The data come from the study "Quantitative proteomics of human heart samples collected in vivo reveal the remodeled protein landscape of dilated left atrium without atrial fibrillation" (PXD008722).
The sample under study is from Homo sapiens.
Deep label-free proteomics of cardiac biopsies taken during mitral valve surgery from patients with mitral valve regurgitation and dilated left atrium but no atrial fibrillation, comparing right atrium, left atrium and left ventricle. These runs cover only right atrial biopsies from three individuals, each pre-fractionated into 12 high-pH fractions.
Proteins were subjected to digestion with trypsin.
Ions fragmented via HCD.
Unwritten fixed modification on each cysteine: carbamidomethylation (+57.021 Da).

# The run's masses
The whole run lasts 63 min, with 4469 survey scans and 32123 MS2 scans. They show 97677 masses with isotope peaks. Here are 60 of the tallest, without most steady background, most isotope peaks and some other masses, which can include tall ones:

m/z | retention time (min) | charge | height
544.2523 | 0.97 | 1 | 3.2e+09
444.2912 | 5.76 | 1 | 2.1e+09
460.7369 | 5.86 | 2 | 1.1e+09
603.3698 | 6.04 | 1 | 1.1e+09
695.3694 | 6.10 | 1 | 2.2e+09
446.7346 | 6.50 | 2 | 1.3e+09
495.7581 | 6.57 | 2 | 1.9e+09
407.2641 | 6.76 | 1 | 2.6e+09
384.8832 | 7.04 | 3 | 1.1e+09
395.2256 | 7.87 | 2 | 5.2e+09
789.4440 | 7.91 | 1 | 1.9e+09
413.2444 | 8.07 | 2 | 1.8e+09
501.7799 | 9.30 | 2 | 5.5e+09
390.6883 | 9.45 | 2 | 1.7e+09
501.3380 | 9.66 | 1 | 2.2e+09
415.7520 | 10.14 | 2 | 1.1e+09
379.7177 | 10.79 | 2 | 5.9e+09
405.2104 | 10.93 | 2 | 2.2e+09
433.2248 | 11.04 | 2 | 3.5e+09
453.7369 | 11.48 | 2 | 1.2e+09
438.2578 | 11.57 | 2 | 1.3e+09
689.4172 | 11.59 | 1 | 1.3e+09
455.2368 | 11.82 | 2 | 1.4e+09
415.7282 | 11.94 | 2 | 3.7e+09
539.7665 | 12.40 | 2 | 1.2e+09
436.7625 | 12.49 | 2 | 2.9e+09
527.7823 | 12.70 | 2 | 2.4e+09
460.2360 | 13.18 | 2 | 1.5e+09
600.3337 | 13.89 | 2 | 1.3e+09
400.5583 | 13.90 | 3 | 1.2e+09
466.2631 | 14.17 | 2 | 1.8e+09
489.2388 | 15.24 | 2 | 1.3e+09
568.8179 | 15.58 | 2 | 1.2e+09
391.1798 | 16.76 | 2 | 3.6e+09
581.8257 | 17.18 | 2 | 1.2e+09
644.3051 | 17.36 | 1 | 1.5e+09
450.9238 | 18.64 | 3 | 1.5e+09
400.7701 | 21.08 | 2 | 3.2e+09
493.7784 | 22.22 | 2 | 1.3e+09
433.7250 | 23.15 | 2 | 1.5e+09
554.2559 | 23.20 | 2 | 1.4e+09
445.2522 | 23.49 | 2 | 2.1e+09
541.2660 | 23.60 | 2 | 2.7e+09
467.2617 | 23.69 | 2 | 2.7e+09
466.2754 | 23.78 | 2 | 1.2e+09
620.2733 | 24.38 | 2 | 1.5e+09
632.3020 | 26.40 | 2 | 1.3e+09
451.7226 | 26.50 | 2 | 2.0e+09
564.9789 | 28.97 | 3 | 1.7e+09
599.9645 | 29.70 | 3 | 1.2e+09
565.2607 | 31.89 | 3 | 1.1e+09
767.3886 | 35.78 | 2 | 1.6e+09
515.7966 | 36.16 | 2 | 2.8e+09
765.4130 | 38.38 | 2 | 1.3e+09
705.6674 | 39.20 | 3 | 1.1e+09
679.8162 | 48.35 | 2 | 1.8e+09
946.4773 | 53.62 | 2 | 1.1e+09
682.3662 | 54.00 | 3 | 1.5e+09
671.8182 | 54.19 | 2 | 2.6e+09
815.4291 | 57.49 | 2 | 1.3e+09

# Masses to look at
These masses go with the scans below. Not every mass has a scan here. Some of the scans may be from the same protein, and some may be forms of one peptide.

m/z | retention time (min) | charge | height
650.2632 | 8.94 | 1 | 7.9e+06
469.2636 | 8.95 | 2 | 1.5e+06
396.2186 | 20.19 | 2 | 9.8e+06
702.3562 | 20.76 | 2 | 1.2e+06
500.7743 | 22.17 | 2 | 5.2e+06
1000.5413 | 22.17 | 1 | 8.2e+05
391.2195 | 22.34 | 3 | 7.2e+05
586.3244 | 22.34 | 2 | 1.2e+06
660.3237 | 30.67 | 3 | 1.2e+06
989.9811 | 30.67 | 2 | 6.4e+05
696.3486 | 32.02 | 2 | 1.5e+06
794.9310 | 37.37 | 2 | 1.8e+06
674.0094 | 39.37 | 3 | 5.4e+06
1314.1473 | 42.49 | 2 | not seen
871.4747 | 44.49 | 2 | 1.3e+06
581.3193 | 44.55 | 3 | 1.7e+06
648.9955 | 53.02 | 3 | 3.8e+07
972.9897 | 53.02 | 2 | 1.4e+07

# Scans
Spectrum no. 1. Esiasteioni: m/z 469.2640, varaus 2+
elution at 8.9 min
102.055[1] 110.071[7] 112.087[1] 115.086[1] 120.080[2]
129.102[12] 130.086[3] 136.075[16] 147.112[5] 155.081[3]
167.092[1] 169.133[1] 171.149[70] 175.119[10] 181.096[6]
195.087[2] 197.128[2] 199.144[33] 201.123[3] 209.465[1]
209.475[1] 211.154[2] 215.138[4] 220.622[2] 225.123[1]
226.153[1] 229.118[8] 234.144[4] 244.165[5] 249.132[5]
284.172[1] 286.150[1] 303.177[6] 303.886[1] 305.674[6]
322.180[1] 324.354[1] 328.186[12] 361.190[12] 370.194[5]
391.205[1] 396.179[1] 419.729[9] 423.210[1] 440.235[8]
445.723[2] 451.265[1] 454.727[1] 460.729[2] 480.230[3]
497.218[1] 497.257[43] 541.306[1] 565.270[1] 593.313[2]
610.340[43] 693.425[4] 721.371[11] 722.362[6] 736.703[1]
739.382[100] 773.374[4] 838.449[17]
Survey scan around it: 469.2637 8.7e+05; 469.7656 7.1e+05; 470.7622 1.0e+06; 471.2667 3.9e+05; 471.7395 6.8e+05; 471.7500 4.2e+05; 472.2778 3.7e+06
Best match: VVEIGHQR [0.99]
Protein: Microtubule-actin cross-linking factor 1, isoforms 1/2/3/4/5 (MACF1, Q9UPN3)
Labelled peaks:
- immonium E, 102.055
- immonium H, 110.071
- immonium R-NH3, 112.087
- int. GH-CO, 167.092
- a2, 171.149
- y1, 175.119
- int. GH, 195.087
- b2, 199.144
- int. VE-CO, 201.123
- int. VE, 229.118
- y4^2, 249.132
- y2-NH3, 286.150
- y2, 303.177
- y5^2, 305.674
- b3, 328.186
- y6-H2O^2, 361.190
- y6^2, 370.194
- y7^2, 419.729
- y3-NH3, 423.210
- y3, 440.235
- y4-NH3, 480.230
- y4, 497.257
- y5-NH3, 593.313
- y5, 610.340
- y6-H2O, 721.371
- y6-NH3, 722.362
- y6, 739.382
- y7, 838.449

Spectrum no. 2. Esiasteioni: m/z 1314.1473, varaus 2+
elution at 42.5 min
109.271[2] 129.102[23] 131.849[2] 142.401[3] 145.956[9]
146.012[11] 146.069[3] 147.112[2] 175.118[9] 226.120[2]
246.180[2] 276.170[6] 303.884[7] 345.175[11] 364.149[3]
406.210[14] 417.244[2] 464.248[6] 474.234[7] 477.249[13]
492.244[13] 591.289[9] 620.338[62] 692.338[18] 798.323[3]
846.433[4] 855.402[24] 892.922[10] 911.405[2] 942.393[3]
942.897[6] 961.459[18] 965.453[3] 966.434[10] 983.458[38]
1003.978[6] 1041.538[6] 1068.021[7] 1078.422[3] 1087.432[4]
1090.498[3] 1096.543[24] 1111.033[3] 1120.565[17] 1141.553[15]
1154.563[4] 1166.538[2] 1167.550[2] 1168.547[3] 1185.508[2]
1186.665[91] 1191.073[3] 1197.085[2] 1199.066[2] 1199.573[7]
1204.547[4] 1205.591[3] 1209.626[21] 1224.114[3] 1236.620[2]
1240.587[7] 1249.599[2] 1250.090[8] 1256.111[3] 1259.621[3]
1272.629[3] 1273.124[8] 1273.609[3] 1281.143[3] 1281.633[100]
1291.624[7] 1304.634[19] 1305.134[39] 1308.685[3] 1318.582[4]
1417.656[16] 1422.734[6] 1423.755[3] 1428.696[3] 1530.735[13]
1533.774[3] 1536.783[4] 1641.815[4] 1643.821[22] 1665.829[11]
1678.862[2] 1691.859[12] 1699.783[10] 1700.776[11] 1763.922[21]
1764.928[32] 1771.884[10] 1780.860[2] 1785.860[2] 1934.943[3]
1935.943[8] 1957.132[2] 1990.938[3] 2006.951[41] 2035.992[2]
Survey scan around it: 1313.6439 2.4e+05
Best match: KTDFKPEDENNVLIQYTNACVK as its M+1 isotope [0.99]
Protein: Exocyst complex component 5 (EXOC5, O00471)
Labelled peaks:
- y1-H2O, 129.102
- y1, 147.112
- y2, 246.180
- int. FK, 276.170
- b3, 345.175
- int. TDF, 364.149
- y3, 406.210
- a4, 464.248
- b4-H2O, 474.234
- y4, 477.249
- b4, 492.244
- y5, 591.289
- b5, 620.338
- y6, 692.338
- b7, 846.433
- y7, 855.402
- b8, 961.459
- y8-H2O, 965.453
- y8-NH3, 966.434
- y8, 983.458
- y17^2, 1003.978
- y18^2, 1068.021
- b9, 1090.498
- y9, 1096.543
- b19^2, 1111.033
- y19^2, 1141.553
- y20^2, 1199.066
- y20^2 13C, 1199.573
- b10, 1204.547
- y10, 1209.626
- b21^2, 1240.587
- y21^2, 1249.599
- y21^2 13C, 1250.090
- p-H2O^2, 1304.634
- p-NH3^2, 1305.134
- y11, 1308.685
- b11, 1318.582
- b12, 1417.656
- y12, 1422.734
- b13, 1530.735
- y13, 1536.783
- b14, 1643.821
- y14, 1665.829
- b15, 1771.884
- y15, 1780.860
- b16, 1934.943
- b16 13C, 1935.943
- y17, 2006.951
- b17, 2035.992

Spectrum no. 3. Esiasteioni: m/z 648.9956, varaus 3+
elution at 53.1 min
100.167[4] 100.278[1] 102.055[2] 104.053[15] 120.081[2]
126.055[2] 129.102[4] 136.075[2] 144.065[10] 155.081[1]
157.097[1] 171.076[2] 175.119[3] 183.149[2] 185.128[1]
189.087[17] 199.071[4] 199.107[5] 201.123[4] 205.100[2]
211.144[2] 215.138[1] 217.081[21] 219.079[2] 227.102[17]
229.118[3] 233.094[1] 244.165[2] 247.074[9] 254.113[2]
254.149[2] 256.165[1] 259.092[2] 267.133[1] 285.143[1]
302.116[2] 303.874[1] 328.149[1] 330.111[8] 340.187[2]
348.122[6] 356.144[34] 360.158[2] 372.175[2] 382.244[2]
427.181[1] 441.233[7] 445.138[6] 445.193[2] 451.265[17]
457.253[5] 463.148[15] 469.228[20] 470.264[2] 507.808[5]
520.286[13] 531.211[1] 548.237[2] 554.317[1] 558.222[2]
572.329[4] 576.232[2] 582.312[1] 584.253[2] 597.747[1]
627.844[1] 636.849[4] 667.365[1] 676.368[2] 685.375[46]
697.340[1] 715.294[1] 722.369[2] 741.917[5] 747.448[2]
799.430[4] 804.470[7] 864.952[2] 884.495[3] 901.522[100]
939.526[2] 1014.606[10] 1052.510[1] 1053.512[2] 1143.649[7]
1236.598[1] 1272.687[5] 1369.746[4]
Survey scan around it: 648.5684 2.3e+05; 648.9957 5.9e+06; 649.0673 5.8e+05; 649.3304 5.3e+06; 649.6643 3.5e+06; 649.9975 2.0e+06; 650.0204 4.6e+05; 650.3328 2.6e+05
Best match: DTMDLPEELPGVKPFTR [0.99]
Protein: Methylmalonyl-CoA mutase, mitochondrial (MMUT, P22033)
Labelled peaks:
- immonium E, 102.055
- immonium M, 104.053
- immonium F, 120.081
- int. GV-CO, 129.102
- int. PG, 155.081
- int. GV, 157.097
- y1, 175.119
- int. LP-CO, 183.149
- a2, 189.087
- b2-H2O, 199.071
- int. PE-CO, 199.107
- int. DL-CO, 201.123
- int. TM-CO, 205.100
- int. LP, 211.144
- b2, 217.081
- int. MD-CO, 219.079
- int. PE, 227.102
- int. DL, 229.118
- int. TM, 233.094
- int. MD, 247.074
- int. PGV, 254.149
- int. EE, 259.092
- b3-H2O, 330.111
- int. LPE, 340.187
- b3, 348.122
- int. PEE, 356.144
- int. MDL, 360.158
- int. EEL, 372.175
- int. PGVK, 382.244
- b4-H2O, 445.138
- y8^2, 451.265
- b4, 463.148
- int. LPEE, 469.228
- y9^2, 507.808
- y4, 520.286
- a5, 548.237
- b5-H2O, 558.222
- y10^2, 572.329
- b5, 576.232
- y11-H2O^2, 627.844
- y11^2, 636.849
- y12-H2O^2, 676.368
- y12^2, 685.375
- y13^2, 741.917
- y6, 747.448
- y14^2, 799.430
- y7, 804.470
- y15^2, 864.952
- y8-NH3, 884.495
- y8, 901.522
- y9, 1014.606
- y10, 1143.649
- y11, 1272.687
- y12, 1369.746

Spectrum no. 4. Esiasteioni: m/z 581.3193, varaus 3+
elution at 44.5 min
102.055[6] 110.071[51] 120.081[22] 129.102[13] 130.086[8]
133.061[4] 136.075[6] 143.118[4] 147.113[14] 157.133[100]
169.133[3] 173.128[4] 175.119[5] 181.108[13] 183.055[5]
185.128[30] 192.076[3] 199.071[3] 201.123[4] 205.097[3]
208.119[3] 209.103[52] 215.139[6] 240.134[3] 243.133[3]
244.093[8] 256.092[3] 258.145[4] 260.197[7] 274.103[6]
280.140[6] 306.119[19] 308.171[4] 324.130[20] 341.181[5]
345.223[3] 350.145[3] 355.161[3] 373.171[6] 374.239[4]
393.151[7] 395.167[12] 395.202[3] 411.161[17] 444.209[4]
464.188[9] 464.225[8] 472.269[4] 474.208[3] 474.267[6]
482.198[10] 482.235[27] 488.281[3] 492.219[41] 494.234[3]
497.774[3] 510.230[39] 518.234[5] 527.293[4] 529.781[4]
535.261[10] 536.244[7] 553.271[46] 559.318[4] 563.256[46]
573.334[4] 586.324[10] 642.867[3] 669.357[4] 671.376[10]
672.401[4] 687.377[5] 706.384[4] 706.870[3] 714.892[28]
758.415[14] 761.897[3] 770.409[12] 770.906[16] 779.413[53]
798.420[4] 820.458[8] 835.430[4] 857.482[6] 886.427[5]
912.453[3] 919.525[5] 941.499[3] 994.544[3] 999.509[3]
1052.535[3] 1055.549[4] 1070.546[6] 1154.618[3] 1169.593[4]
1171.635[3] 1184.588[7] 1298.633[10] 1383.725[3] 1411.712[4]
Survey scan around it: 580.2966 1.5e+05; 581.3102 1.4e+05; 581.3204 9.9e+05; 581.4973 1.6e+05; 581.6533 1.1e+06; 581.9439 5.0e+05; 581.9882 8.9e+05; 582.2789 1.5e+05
Best match: AIESGILDRDLANNLK [0.99]
Protein: Microtubule-actin cross-linking factor 1, isoforms 1/2/3/4/5 (MACF1, Q9UPN3)
Labelled peaks:
- immonium E, 102.055
- y1-H2O, 129.102
- y1-NH3, 130.086
- y1, 147.113
- a2, 157.133
- b2, 185.128
- int. SGI-H2O, 240.134
- int. ESG-H2O, 256.092
- int. SGI, 258.145
- y2, 260.197
- int. ESG, 274.103
- y3, 374.239
- y8^2, 472.269
- y4, 488.281
- y9^2, 529.781
- y5, 559.318
- y10^2, 586.324
- y11^2, 642.867
- y12^2, 671.376
- y6, 672.401
- y13-NH3^2, 706.384
- y13^2, 714.892
- y7-NH3, 770.409
- y14-NH3^2, 770.906
- y14^2, 779.413
- b15^2, 798.420
- b10-H2O, 1052.535
- b10, 1070.546
- y10-NH3, 1154.618
- y10, 1171.635
Probable co-eluting peptide: NKDTGTYEDFVEGLR, 3+, precursor 581.94. Ions: y1 175.119, y3 345.223, y4 474.267, y5 573.334, y7 835.430

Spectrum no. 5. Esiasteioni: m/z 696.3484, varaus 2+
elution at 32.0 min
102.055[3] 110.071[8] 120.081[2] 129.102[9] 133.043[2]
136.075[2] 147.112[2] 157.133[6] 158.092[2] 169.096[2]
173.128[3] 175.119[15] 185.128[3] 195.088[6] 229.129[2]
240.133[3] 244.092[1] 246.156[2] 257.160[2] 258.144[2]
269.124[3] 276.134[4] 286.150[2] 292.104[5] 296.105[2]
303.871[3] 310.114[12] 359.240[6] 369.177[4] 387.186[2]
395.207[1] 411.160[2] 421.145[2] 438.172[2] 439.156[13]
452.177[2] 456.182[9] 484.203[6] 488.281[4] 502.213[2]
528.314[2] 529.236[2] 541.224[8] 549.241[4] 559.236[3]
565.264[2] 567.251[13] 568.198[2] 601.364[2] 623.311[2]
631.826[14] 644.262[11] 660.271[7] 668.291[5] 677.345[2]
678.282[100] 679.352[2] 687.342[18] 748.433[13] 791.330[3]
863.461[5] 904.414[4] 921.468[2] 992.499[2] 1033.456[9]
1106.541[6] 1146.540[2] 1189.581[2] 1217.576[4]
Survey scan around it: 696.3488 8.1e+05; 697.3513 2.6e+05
Best match: ERNEDFIEIAR [0.99]
Protein: Synaptojanin-1 (SYNJ1, O43426)
Labelled peaks:
- a1, 102.055
- immonium F, 120.081
- y1-NH3, 158.092
- y1, 175.119
- y2-NH3, 229.129
- y2, 246.156
- b2-NH3, 269.124
- b2, 286.150
- y3, 359.240
- y4, 488.281
- b4, 529.236
- b9-NH3^2, 565.264
- y5, 601.364
- y10-NH3^2, 623.311
- y10^2, 631.826
- b5, 644.262
- p-H2O^2, 687.342
- y6, 748.433
- b6, 791.330
- y7, 863.461
- b7, 904.414
- y8, 992.499
- b8, 1033.456
- y9, 1106.541
- b9, 1146.540
- a10, 1189.581
- b10, 1217.576

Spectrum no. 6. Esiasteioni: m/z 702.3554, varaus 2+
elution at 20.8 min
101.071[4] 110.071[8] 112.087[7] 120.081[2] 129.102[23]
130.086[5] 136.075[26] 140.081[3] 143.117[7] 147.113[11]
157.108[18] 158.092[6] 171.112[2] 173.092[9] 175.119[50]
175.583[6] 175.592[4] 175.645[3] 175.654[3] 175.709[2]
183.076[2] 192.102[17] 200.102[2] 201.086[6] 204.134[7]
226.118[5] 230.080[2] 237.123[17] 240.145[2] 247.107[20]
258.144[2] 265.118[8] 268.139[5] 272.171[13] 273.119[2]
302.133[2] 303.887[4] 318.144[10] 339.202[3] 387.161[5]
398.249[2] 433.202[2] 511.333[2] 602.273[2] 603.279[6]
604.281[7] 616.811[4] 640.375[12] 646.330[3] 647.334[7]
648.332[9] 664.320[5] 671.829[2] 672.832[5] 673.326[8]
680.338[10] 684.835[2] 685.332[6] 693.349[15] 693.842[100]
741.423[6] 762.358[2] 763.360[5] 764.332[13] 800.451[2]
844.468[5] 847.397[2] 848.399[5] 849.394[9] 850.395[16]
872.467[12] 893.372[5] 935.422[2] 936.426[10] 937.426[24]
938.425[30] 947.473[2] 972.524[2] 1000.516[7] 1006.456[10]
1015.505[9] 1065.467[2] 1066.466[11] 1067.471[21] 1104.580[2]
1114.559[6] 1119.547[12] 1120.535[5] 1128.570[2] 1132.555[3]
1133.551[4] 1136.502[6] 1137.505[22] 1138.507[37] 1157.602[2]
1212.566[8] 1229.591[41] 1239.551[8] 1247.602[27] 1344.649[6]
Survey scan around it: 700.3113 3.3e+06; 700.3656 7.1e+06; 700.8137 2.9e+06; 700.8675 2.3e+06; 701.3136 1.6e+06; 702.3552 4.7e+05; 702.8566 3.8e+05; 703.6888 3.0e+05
Best match: RQILETMQNDR [0.99]
Protein: Golgin subfamily A member 2 (GOLGA2, Q08379)
Labelled peaks:
- immonium Q, 101.071
- immonium R-NH3, 112.087
- y1-H2O, 157.108
- y1-NH3, 158.092
- y1, 175.119
- b2-NH3, 268.139
- y2-NH3, 273.119
- y3-NH3, 387.161
- b3, 398.249
- b4, 511.333
- b5, 640.375
- p-H2O^2, 693.349
- p-NH3^2, 693.842
- b6, 741.423
- y6, 764.332
- a7, 844.468
- b7, 872.467
- y7, 893.372
- a8, 972.524
- b8, 1000.516
- y8, 1006.456
- b9, 1114.559
- y9, 1119.547
- b10-NH3, 1212.566
- b10, 1229.591
- y10, 1247.602

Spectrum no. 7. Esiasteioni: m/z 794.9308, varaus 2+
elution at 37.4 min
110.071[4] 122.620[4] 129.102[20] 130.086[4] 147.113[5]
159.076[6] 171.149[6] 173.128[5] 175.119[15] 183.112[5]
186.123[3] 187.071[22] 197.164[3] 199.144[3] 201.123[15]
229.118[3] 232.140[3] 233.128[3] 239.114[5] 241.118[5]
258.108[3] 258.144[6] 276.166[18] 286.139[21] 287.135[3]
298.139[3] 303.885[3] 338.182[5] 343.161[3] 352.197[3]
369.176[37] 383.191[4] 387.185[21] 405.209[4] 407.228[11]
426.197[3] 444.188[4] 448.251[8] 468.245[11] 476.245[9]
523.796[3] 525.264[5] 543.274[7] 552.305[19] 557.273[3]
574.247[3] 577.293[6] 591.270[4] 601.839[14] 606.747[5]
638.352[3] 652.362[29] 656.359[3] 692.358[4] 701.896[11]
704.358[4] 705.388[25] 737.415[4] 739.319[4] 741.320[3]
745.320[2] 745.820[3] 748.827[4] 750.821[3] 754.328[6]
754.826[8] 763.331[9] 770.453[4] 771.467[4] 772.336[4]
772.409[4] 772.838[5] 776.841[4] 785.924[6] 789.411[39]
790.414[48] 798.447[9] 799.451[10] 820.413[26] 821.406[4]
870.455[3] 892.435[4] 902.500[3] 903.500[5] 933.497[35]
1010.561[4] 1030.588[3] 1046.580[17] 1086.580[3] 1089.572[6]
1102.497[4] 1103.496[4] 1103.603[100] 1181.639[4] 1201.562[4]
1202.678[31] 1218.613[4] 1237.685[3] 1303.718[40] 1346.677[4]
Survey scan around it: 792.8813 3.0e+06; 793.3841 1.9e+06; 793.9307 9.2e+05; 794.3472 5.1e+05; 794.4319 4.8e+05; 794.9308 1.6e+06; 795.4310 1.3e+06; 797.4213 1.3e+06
Best match: DAVTVGLLDKETATR [0.99]
Protein: Microtubule-actin cross-linking factor 1, isoforms 1/2/3/4/5 (MACF1, Q9UPN3)
Labelled peaks:
- a2, 159.076
- int. VT-CO, 173.128
- y1, 175.119
- int. VT-H2O, 183.112
- b2, 187.071
- int. VT, 201.123
- int. LD, 229.118
- a3, 258.144
- y2, 276.166
- b3, 286.139
- b4-H2O, 369.176
- b4, 387.185
- y4, 448.251
- b5-H2O, 468.245
- y9^2, 523.796
- b6-H2O, 525.264
- b6, 543.274
- y10^2, 552.305
- y5, 577.293
- y11^2, 601.839
- b7-H2O, 638.352
- y12^2, 652.362
- b7, 656.359
- y13^2, 701.896
- y6, 705.388
- y14^2, 737.415
- p-H2O^2, 785.924
- y7, 820.413
- y8, 933.497
- y9, 1046.580
- y10-NH3, 1086.580
- y10, 1103.603
- y11, 1202.678
- y12, 1303.718
Probable co-eluting peptide: KIQEWIPPSTPYK, 2+, precursor 793.93. Ions: y1 147.113, y3 407.228, y6 692.358, y7 789.411, b6 798.447, y8 902.500

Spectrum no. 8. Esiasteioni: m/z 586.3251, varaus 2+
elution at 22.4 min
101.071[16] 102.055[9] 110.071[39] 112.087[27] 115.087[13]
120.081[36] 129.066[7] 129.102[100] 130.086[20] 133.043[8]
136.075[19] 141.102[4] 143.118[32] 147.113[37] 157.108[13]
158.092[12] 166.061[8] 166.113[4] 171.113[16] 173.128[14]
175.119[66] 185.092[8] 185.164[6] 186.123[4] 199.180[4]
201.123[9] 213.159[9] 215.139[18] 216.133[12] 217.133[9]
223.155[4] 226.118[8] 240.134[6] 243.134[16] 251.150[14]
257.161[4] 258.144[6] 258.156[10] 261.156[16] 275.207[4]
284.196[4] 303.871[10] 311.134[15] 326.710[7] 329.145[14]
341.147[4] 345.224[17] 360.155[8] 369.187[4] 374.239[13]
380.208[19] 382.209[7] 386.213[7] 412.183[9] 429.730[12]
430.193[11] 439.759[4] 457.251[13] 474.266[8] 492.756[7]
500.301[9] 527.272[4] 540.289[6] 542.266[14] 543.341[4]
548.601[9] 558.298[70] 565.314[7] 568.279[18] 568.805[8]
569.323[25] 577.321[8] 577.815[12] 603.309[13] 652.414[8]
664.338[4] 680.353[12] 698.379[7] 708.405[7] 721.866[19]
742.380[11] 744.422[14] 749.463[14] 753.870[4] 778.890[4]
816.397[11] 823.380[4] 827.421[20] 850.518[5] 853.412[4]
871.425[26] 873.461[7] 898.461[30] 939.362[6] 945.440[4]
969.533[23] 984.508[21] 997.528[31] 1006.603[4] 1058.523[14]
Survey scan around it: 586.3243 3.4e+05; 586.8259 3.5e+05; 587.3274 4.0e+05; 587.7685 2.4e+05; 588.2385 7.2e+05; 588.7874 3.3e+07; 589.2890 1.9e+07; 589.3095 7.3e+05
Best match: GLLEREEAVR [0.99]
Protein: Microtubule-actin cross-linking factor 1, isoforms 1/2/3/4/5 (MACF1, Q9UPN3)
Labelled peaks:
- immonium E, 102.055
- immonium R-NH3, 112.087
- a2, 143.118
- y1-H2O, 157.108
- y1-NH3, 158.092
- b2, 171.113
- y1, 175.119
- y2-NH3, 257.161
- b3, 284.196
- y3, 345.224
- y6^2, 380.208
- y4, 474.266
- y8-NH3^2, 492.756
- p-H2O^2, 577.321
- p-NH3^2, 577.815
- y5, 603.309
- b6, 698.379
- y6-NH3, 742.380
- b7, 827.421
- y7-NH3, 871.425
- b8, 898.461
- a9, 969.533
- y8-NH3, 984.508
- b9, 997.528

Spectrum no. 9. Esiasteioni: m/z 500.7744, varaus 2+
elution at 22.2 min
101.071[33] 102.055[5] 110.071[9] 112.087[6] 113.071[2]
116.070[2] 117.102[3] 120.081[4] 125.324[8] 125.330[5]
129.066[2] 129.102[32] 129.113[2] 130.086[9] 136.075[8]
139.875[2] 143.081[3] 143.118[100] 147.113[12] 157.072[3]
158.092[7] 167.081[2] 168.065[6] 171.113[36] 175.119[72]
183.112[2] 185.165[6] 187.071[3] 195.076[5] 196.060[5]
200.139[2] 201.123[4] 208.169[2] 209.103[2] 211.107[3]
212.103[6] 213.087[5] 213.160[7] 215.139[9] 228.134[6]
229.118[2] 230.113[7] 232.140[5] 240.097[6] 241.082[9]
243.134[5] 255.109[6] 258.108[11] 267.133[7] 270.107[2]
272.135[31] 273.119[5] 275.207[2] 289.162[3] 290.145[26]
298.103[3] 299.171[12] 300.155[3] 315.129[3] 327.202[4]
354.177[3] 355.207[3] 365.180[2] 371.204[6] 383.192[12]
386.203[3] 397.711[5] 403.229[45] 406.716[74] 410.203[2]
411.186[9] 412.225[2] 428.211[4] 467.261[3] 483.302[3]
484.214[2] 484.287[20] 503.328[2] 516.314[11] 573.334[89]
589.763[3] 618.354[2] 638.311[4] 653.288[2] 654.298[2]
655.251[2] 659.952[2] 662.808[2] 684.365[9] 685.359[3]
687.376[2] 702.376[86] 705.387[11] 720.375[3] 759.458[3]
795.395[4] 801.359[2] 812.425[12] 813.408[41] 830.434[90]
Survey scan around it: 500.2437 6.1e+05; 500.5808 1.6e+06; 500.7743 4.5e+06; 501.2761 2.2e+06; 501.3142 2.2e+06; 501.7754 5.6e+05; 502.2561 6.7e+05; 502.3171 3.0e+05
Best match: AVQEGLIDR [0.99]
Protein: Microtubule-actin cross-linking factor 1, isoforms 1/2/3/4/5 (MACF1, Q9UPN3)
Labelled peaks:
- immonium Q, 101.071
- immonium E, 102.055
- immonium R-NH3, 112.087
- immonium R, 129.113
- a2, 143.118
- y1-NH3, 158.092
- b2, 171.113
- y1, 175.119
- int. EG, 187.071
- int. VQ-CO, 200.139
- int. ID-CO, 201.123
- int. VQ, 228.134
- int. ID, 229.118
- int. QE-CO, 230.113
- int. QE-H2O, 240.097
- int. QE, 258.108
- y2-H2O, 272.135
- y2-NH3, 273.119
- y2, 290.145
- b3, 299.171
- int. EGL, 300.155
- int. QEG, 315.129
- y3-NH3, 386.203
- y3, 403.229
- y7-H2O^2, 406.716
- b4-H2O, 410.203
- b4-NH3, 411.186
- b4, 428.211
- y4, 516.314
- y5, 573.334
- y6-H2O, 684.365
- y6, 702.376
- y7-H2O, 812.425
- y7-NH3, 813.408
- y7, 830.434

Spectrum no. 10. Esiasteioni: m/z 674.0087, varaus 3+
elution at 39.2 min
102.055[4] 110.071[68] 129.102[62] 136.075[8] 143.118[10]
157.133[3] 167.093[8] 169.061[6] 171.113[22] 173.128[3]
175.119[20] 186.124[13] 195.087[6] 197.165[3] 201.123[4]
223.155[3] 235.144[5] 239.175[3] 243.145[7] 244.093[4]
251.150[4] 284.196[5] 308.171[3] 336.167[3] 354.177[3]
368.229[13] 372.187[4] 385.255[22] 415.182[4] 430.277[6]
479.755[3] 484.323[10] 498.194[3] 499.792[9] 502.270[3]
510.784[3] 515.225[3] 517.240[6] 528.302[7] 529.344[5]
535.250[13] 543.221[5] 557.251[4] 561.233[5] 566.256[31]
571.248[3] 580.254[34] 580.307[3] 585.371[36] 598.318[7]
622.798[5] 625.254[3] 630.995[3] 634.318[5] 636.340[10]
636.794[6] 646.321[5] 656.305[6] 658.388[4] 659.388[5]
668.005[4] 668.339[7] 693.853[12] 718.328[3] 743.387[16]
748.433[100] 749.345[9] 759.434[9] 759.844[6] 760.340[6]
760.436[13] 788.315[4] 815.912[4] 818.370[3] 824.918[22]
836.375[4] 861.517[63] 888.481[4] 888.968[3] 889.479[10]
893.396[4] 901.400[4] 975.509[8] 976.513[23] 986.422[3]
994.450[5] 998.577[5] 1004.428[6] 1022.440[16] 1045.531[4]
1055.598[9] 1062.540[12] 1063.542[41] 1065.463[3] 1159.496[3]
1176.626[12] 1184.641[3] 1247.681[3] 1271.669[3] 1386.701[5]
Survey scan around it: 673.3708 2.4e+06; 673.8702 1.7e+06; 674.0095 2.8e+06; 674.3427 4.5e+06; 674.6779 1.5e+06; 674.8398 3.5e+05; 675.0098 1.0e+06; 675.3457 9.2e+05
Best match: [+42.0106]-SGGKYVDSEGHLYTVPIR [0.99]
Protein: Caveolin-1 (CAV1, Q03135)
Labelled peaks:
- a1, 102.055
- immonium H, 110.071
- immonium Y, 136.075
- int. GH-CO, 167.093
- b2-H2O, 169.061
- int. TV-CO, 173.128
- y1, 175.119
- int. GK, 186.124
- int. GH, 195.087
- int. TV, 201.123
- int. HL-CO, 223.155
- int. GGK, 243.145
- b3, 244.093
- int. HL, 251.150
- int. GHL, 308.171
- b4-H2O, 354.177
- y3-NH3, 368.229
- b4, 372.187
- y3, 385.255
- y4, 484.323
- y8^2, 499.792
- b5-H2O, 517.240
- y9^2, 528.302
- b5, 535.250
- b11-H2O^2, 571.248
- b11^2, 580.254
- y5, 585.371
- y17^3, 630.995
- b6, 634.318
- y11^2, 636.340
- b12^2, 636.794
- p-H2O^3, 668.005
- p-NH3^3, 668.339
- y12^2, 693.853
- b13^2, 718.328
- y13^2, 743.387
- y6, 748.433
- b7, 749.345
- b14-H2O^2, 759.844
- b14-NH3^2, 760.340
- y14-H2O^2, 815.912
- y14^2, 824.918
- b8, 836.375
- y7, 861.517
- y15^2, 888.968
- a10, 994.450
- y8, 998.577
- b10-H2O, 1004.428
- b10, 1022.440
- y9, 1055.598
- b11, 1159.496
- y10, 1184.641
- y11, 1271.669
- y12, 1386.701
Probable co-eluting peptide: VALSSETEVALAR, 2+, precursor 673.37. Ions: b2 171.113, b3 284.196, y4 430.277, y5 529.344, y6 658.388, y7 759.434, y8 888.481, y9 975.509, y10 1062.540

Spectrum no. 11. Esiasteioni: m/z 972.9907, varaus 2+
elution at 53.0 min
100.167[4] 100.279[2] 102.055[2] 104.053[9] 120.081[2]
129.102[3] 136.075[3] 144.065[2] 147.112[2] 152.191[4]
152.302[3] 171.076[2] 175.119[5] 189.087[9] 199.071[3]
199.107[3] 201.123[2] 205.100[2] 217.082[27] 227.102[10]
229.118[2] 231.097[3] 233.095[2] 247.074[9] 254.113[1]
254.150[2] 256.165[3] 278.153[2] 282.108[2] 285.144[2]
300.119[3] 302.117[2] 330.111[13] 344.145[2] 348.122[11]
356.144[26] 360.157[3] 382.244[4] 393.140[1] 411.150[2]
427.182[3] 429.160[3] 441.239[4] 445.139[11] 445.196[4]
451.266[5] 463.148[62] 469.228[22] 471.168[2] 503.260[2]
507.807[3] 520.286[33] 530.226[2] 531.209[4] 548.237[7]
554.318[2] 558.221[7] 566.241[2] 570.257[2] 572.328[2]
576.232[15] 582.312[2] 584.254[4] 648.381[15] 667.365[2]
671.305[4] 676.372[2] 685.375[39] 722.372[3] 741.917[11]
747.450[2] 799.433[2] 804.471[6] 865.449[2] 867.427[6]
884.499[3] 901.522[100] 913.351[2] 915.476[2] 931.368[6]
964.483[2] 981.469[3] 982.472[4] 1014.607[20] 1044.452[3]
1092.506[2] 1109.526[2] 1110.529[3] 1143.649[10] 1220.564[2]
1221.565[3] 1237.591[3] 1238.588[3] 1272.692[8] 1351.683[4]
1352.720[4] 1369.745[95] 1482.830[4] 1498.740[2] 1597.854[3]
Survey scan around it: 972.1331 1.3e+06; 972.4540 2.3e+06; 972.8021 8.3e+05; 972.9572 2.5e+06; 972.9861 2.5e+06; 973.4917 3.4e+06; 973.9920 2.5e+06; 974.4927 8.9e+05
The same neutral mass as scan 3, in a different charge state and at about the same time. The peaks in common include that scan's y9^2, y10, y10^2, y11, y12, y12^2, y13^2 and y14^2.
Best match: DTMDLPEELPGVKPFTR [0.99]
Protein: Methylmalonyl-CoA mutase, mitochondrial (MMUT, P22033)
Labelled peaks:
- immonium E, 102.055
- immonium M, 104.053
- immonium F, 120.081
- y1, 175.119
- a2, 189.087
- b2-H2O, 199.071
- int. PE-CO, 199.107
- int. DL-CO, 201.123
- int. TM-CO, 205.100
- b2, 217.082
- int. PE, 227.102
- int. DL, 229.118
- int. TM, 233.095
- int. MD, 247.074
- int. PGV, 254.150
- b3-H2O, 330.111
- b3, 348.122
- int. PEE, 356.144
- int. MDL, 360.157
- int. PGVK, 382.244
- b4-H2O, 445.139
- y8^2, 451.266
- b4, 463.148
- int. LPEE, 469.228
- y4-NH3, 503.260
- y9^2, 507.807
- y4, 520.286
- a5, 548.237
- b5-H2O, 558.221
- y10^2, 572.328
- b5, 576.232
- y5, 648.381
- y12-H2O^2, 676.372
- y12^2, 685.375
- y13^2, 741.917
- y6, 747.450
- y14^2, 799.433
- y7, 804.471
- y8-NH3, 884.499
- y8, 901.522
- b8-H2O, 913.351
- y16^2, 915.476
- b8, 931.368
- p-NH3^2, 964.483
- y9, 1014.607
- b9, 1044.452
- y10, 1143.649
- y11, 1272.692
- y12-NH3, 1352.720
- y12, 1369.745
- y13, 1482.830
- y14, 1597.854

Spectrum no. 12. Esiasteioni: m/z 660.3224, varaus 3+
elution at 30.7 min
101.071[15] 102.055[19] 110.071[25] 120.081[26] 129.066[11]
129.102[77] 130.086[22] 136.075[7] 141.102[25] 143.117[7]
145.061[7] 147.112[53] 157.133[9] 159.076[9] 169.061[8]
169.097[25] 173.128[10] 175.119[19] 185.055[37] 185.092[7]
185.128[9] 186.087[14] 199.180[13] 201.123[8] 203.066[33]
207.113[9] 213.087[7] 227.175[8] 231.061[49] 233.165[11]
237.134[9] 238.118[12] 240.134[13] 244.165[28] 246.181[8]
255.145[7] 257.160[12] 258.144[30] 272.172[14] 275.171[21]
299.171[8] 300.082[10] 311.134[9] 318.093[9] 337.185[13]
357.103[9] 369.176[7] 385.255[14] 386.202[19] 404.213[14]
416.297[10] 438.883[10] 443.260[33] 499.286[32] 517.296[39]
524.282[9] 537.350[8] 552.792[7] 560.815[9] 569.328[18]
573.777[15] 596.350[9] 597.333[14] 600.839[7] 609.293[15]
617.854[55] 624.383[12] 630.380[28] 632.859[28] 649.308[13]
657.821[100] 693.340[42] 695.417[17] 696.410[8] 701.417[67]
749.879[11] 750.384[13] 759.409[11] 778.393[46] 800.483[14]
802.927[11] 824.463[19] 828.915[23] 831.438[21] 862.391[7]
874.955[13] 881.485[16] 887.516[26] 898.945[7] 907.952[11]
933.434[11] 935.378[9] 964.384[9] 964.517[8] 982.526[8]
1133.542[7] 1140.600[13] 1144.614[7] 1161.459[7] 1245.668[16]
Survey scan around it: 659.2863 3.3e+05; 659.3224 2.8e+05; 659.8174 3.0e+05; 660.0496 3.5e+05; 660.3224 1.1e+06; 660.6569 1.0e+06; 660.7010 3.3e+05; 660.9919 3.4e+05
Best match: DDSGSGSKTEQSVALLEQK [0.99]
Protein: Microtubule-actin cross-linking factor 1, isoforms 1/2/3/4/5 (MACF1, Q9UPN3)
Labelled peaks:
- immonium Q, 101.071
- immonium E, 102.055
- y1-H2O, 129.102
- y1-NH3, 130.086
- y1, 147.112
- a2, 203.066
- b2, 231.061
- y2-H2O, 257.160
- y2-NH3, 258.144
- y2, 275.171
- b3-H2O, 300.082
- b3, 318.093
- b4-H2O, 357.103
- y3-H2O, 386.202
- y3, 404.213
- y4-H2O, 499.286
- y4, 517.296
- y5, 630.380
- y6, 701.417
- y14^2, 759.409
- y7, 800.483
- y15^2, 802.927
- y16^2, 831.438
- y17^2, 874.955
- y8, 887.516
- b10, 964.384
- y10, 1144.614
- b12-H2O, 1161.459
- y11, 1245.668

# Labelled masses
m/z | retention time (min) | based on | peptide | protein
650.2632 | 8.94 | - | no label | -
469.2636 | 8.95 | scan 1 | VVEIGHQR | MACF1
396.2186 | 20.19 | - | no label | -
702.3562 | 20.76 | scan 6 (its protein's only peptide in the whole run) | RQILETMQNDR | GOLGA2 (rests on one peptide)
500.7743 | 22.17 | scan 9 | AVQEGLIDR | MACF1
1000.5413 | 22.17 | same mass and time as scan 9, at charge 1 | AVQEGLIDR | MACF1
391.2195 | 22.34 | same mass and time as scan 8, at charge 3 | GLLEREEAVR | MACF1
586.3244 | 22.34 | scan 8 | GLLEREEAVR | MACF1
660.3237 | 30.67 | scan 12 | DDSGSGSKTEQSVALLEQK | MACF1
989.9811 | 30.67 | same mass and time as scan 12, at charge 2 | DDSGSGSKTEQSVALLEQK | MACF1
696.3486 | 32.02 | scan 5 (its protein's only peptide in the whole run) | ERNEDFIEIAR | SYNJ1 (rests on one peptide)
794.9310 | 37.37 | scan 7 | DAVTVGLLDKETATR | MACF1
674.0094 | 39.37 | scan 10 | [+42.0106]-SGGKYVDSEGHLYTVPIR | CAV1
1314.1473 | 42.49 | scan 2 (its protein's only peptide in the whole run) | KTDFKPEDENNVLIQYTNACVK as its M+1 isotope | EXOC5 (rests on one peptide)
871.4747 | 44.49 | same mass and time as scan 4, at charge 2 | AIESGILDRDLANNLK | MACF1
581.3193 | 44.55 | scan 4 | AIESGILDRDLANNLK | MACF1
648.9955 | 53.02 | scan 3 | DTMDLPEELPGVKPFTR | MMUT
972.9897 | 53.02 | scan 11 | DTMDLPEELPGVKPFTR | MMUT

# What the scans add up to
- Scans 1, 4, 7, 8, 9 and 12: 6 peptides of Microtubule-actin cross-linking factor 1, isoforms 1/2/3/4/5 (MACF1, Q9UPN3). These scans cover residues 1756-1764, 1908-1923, 2010-2017, 2391-2405, 2492-2501 and 6404-6422 of its 7388 residues.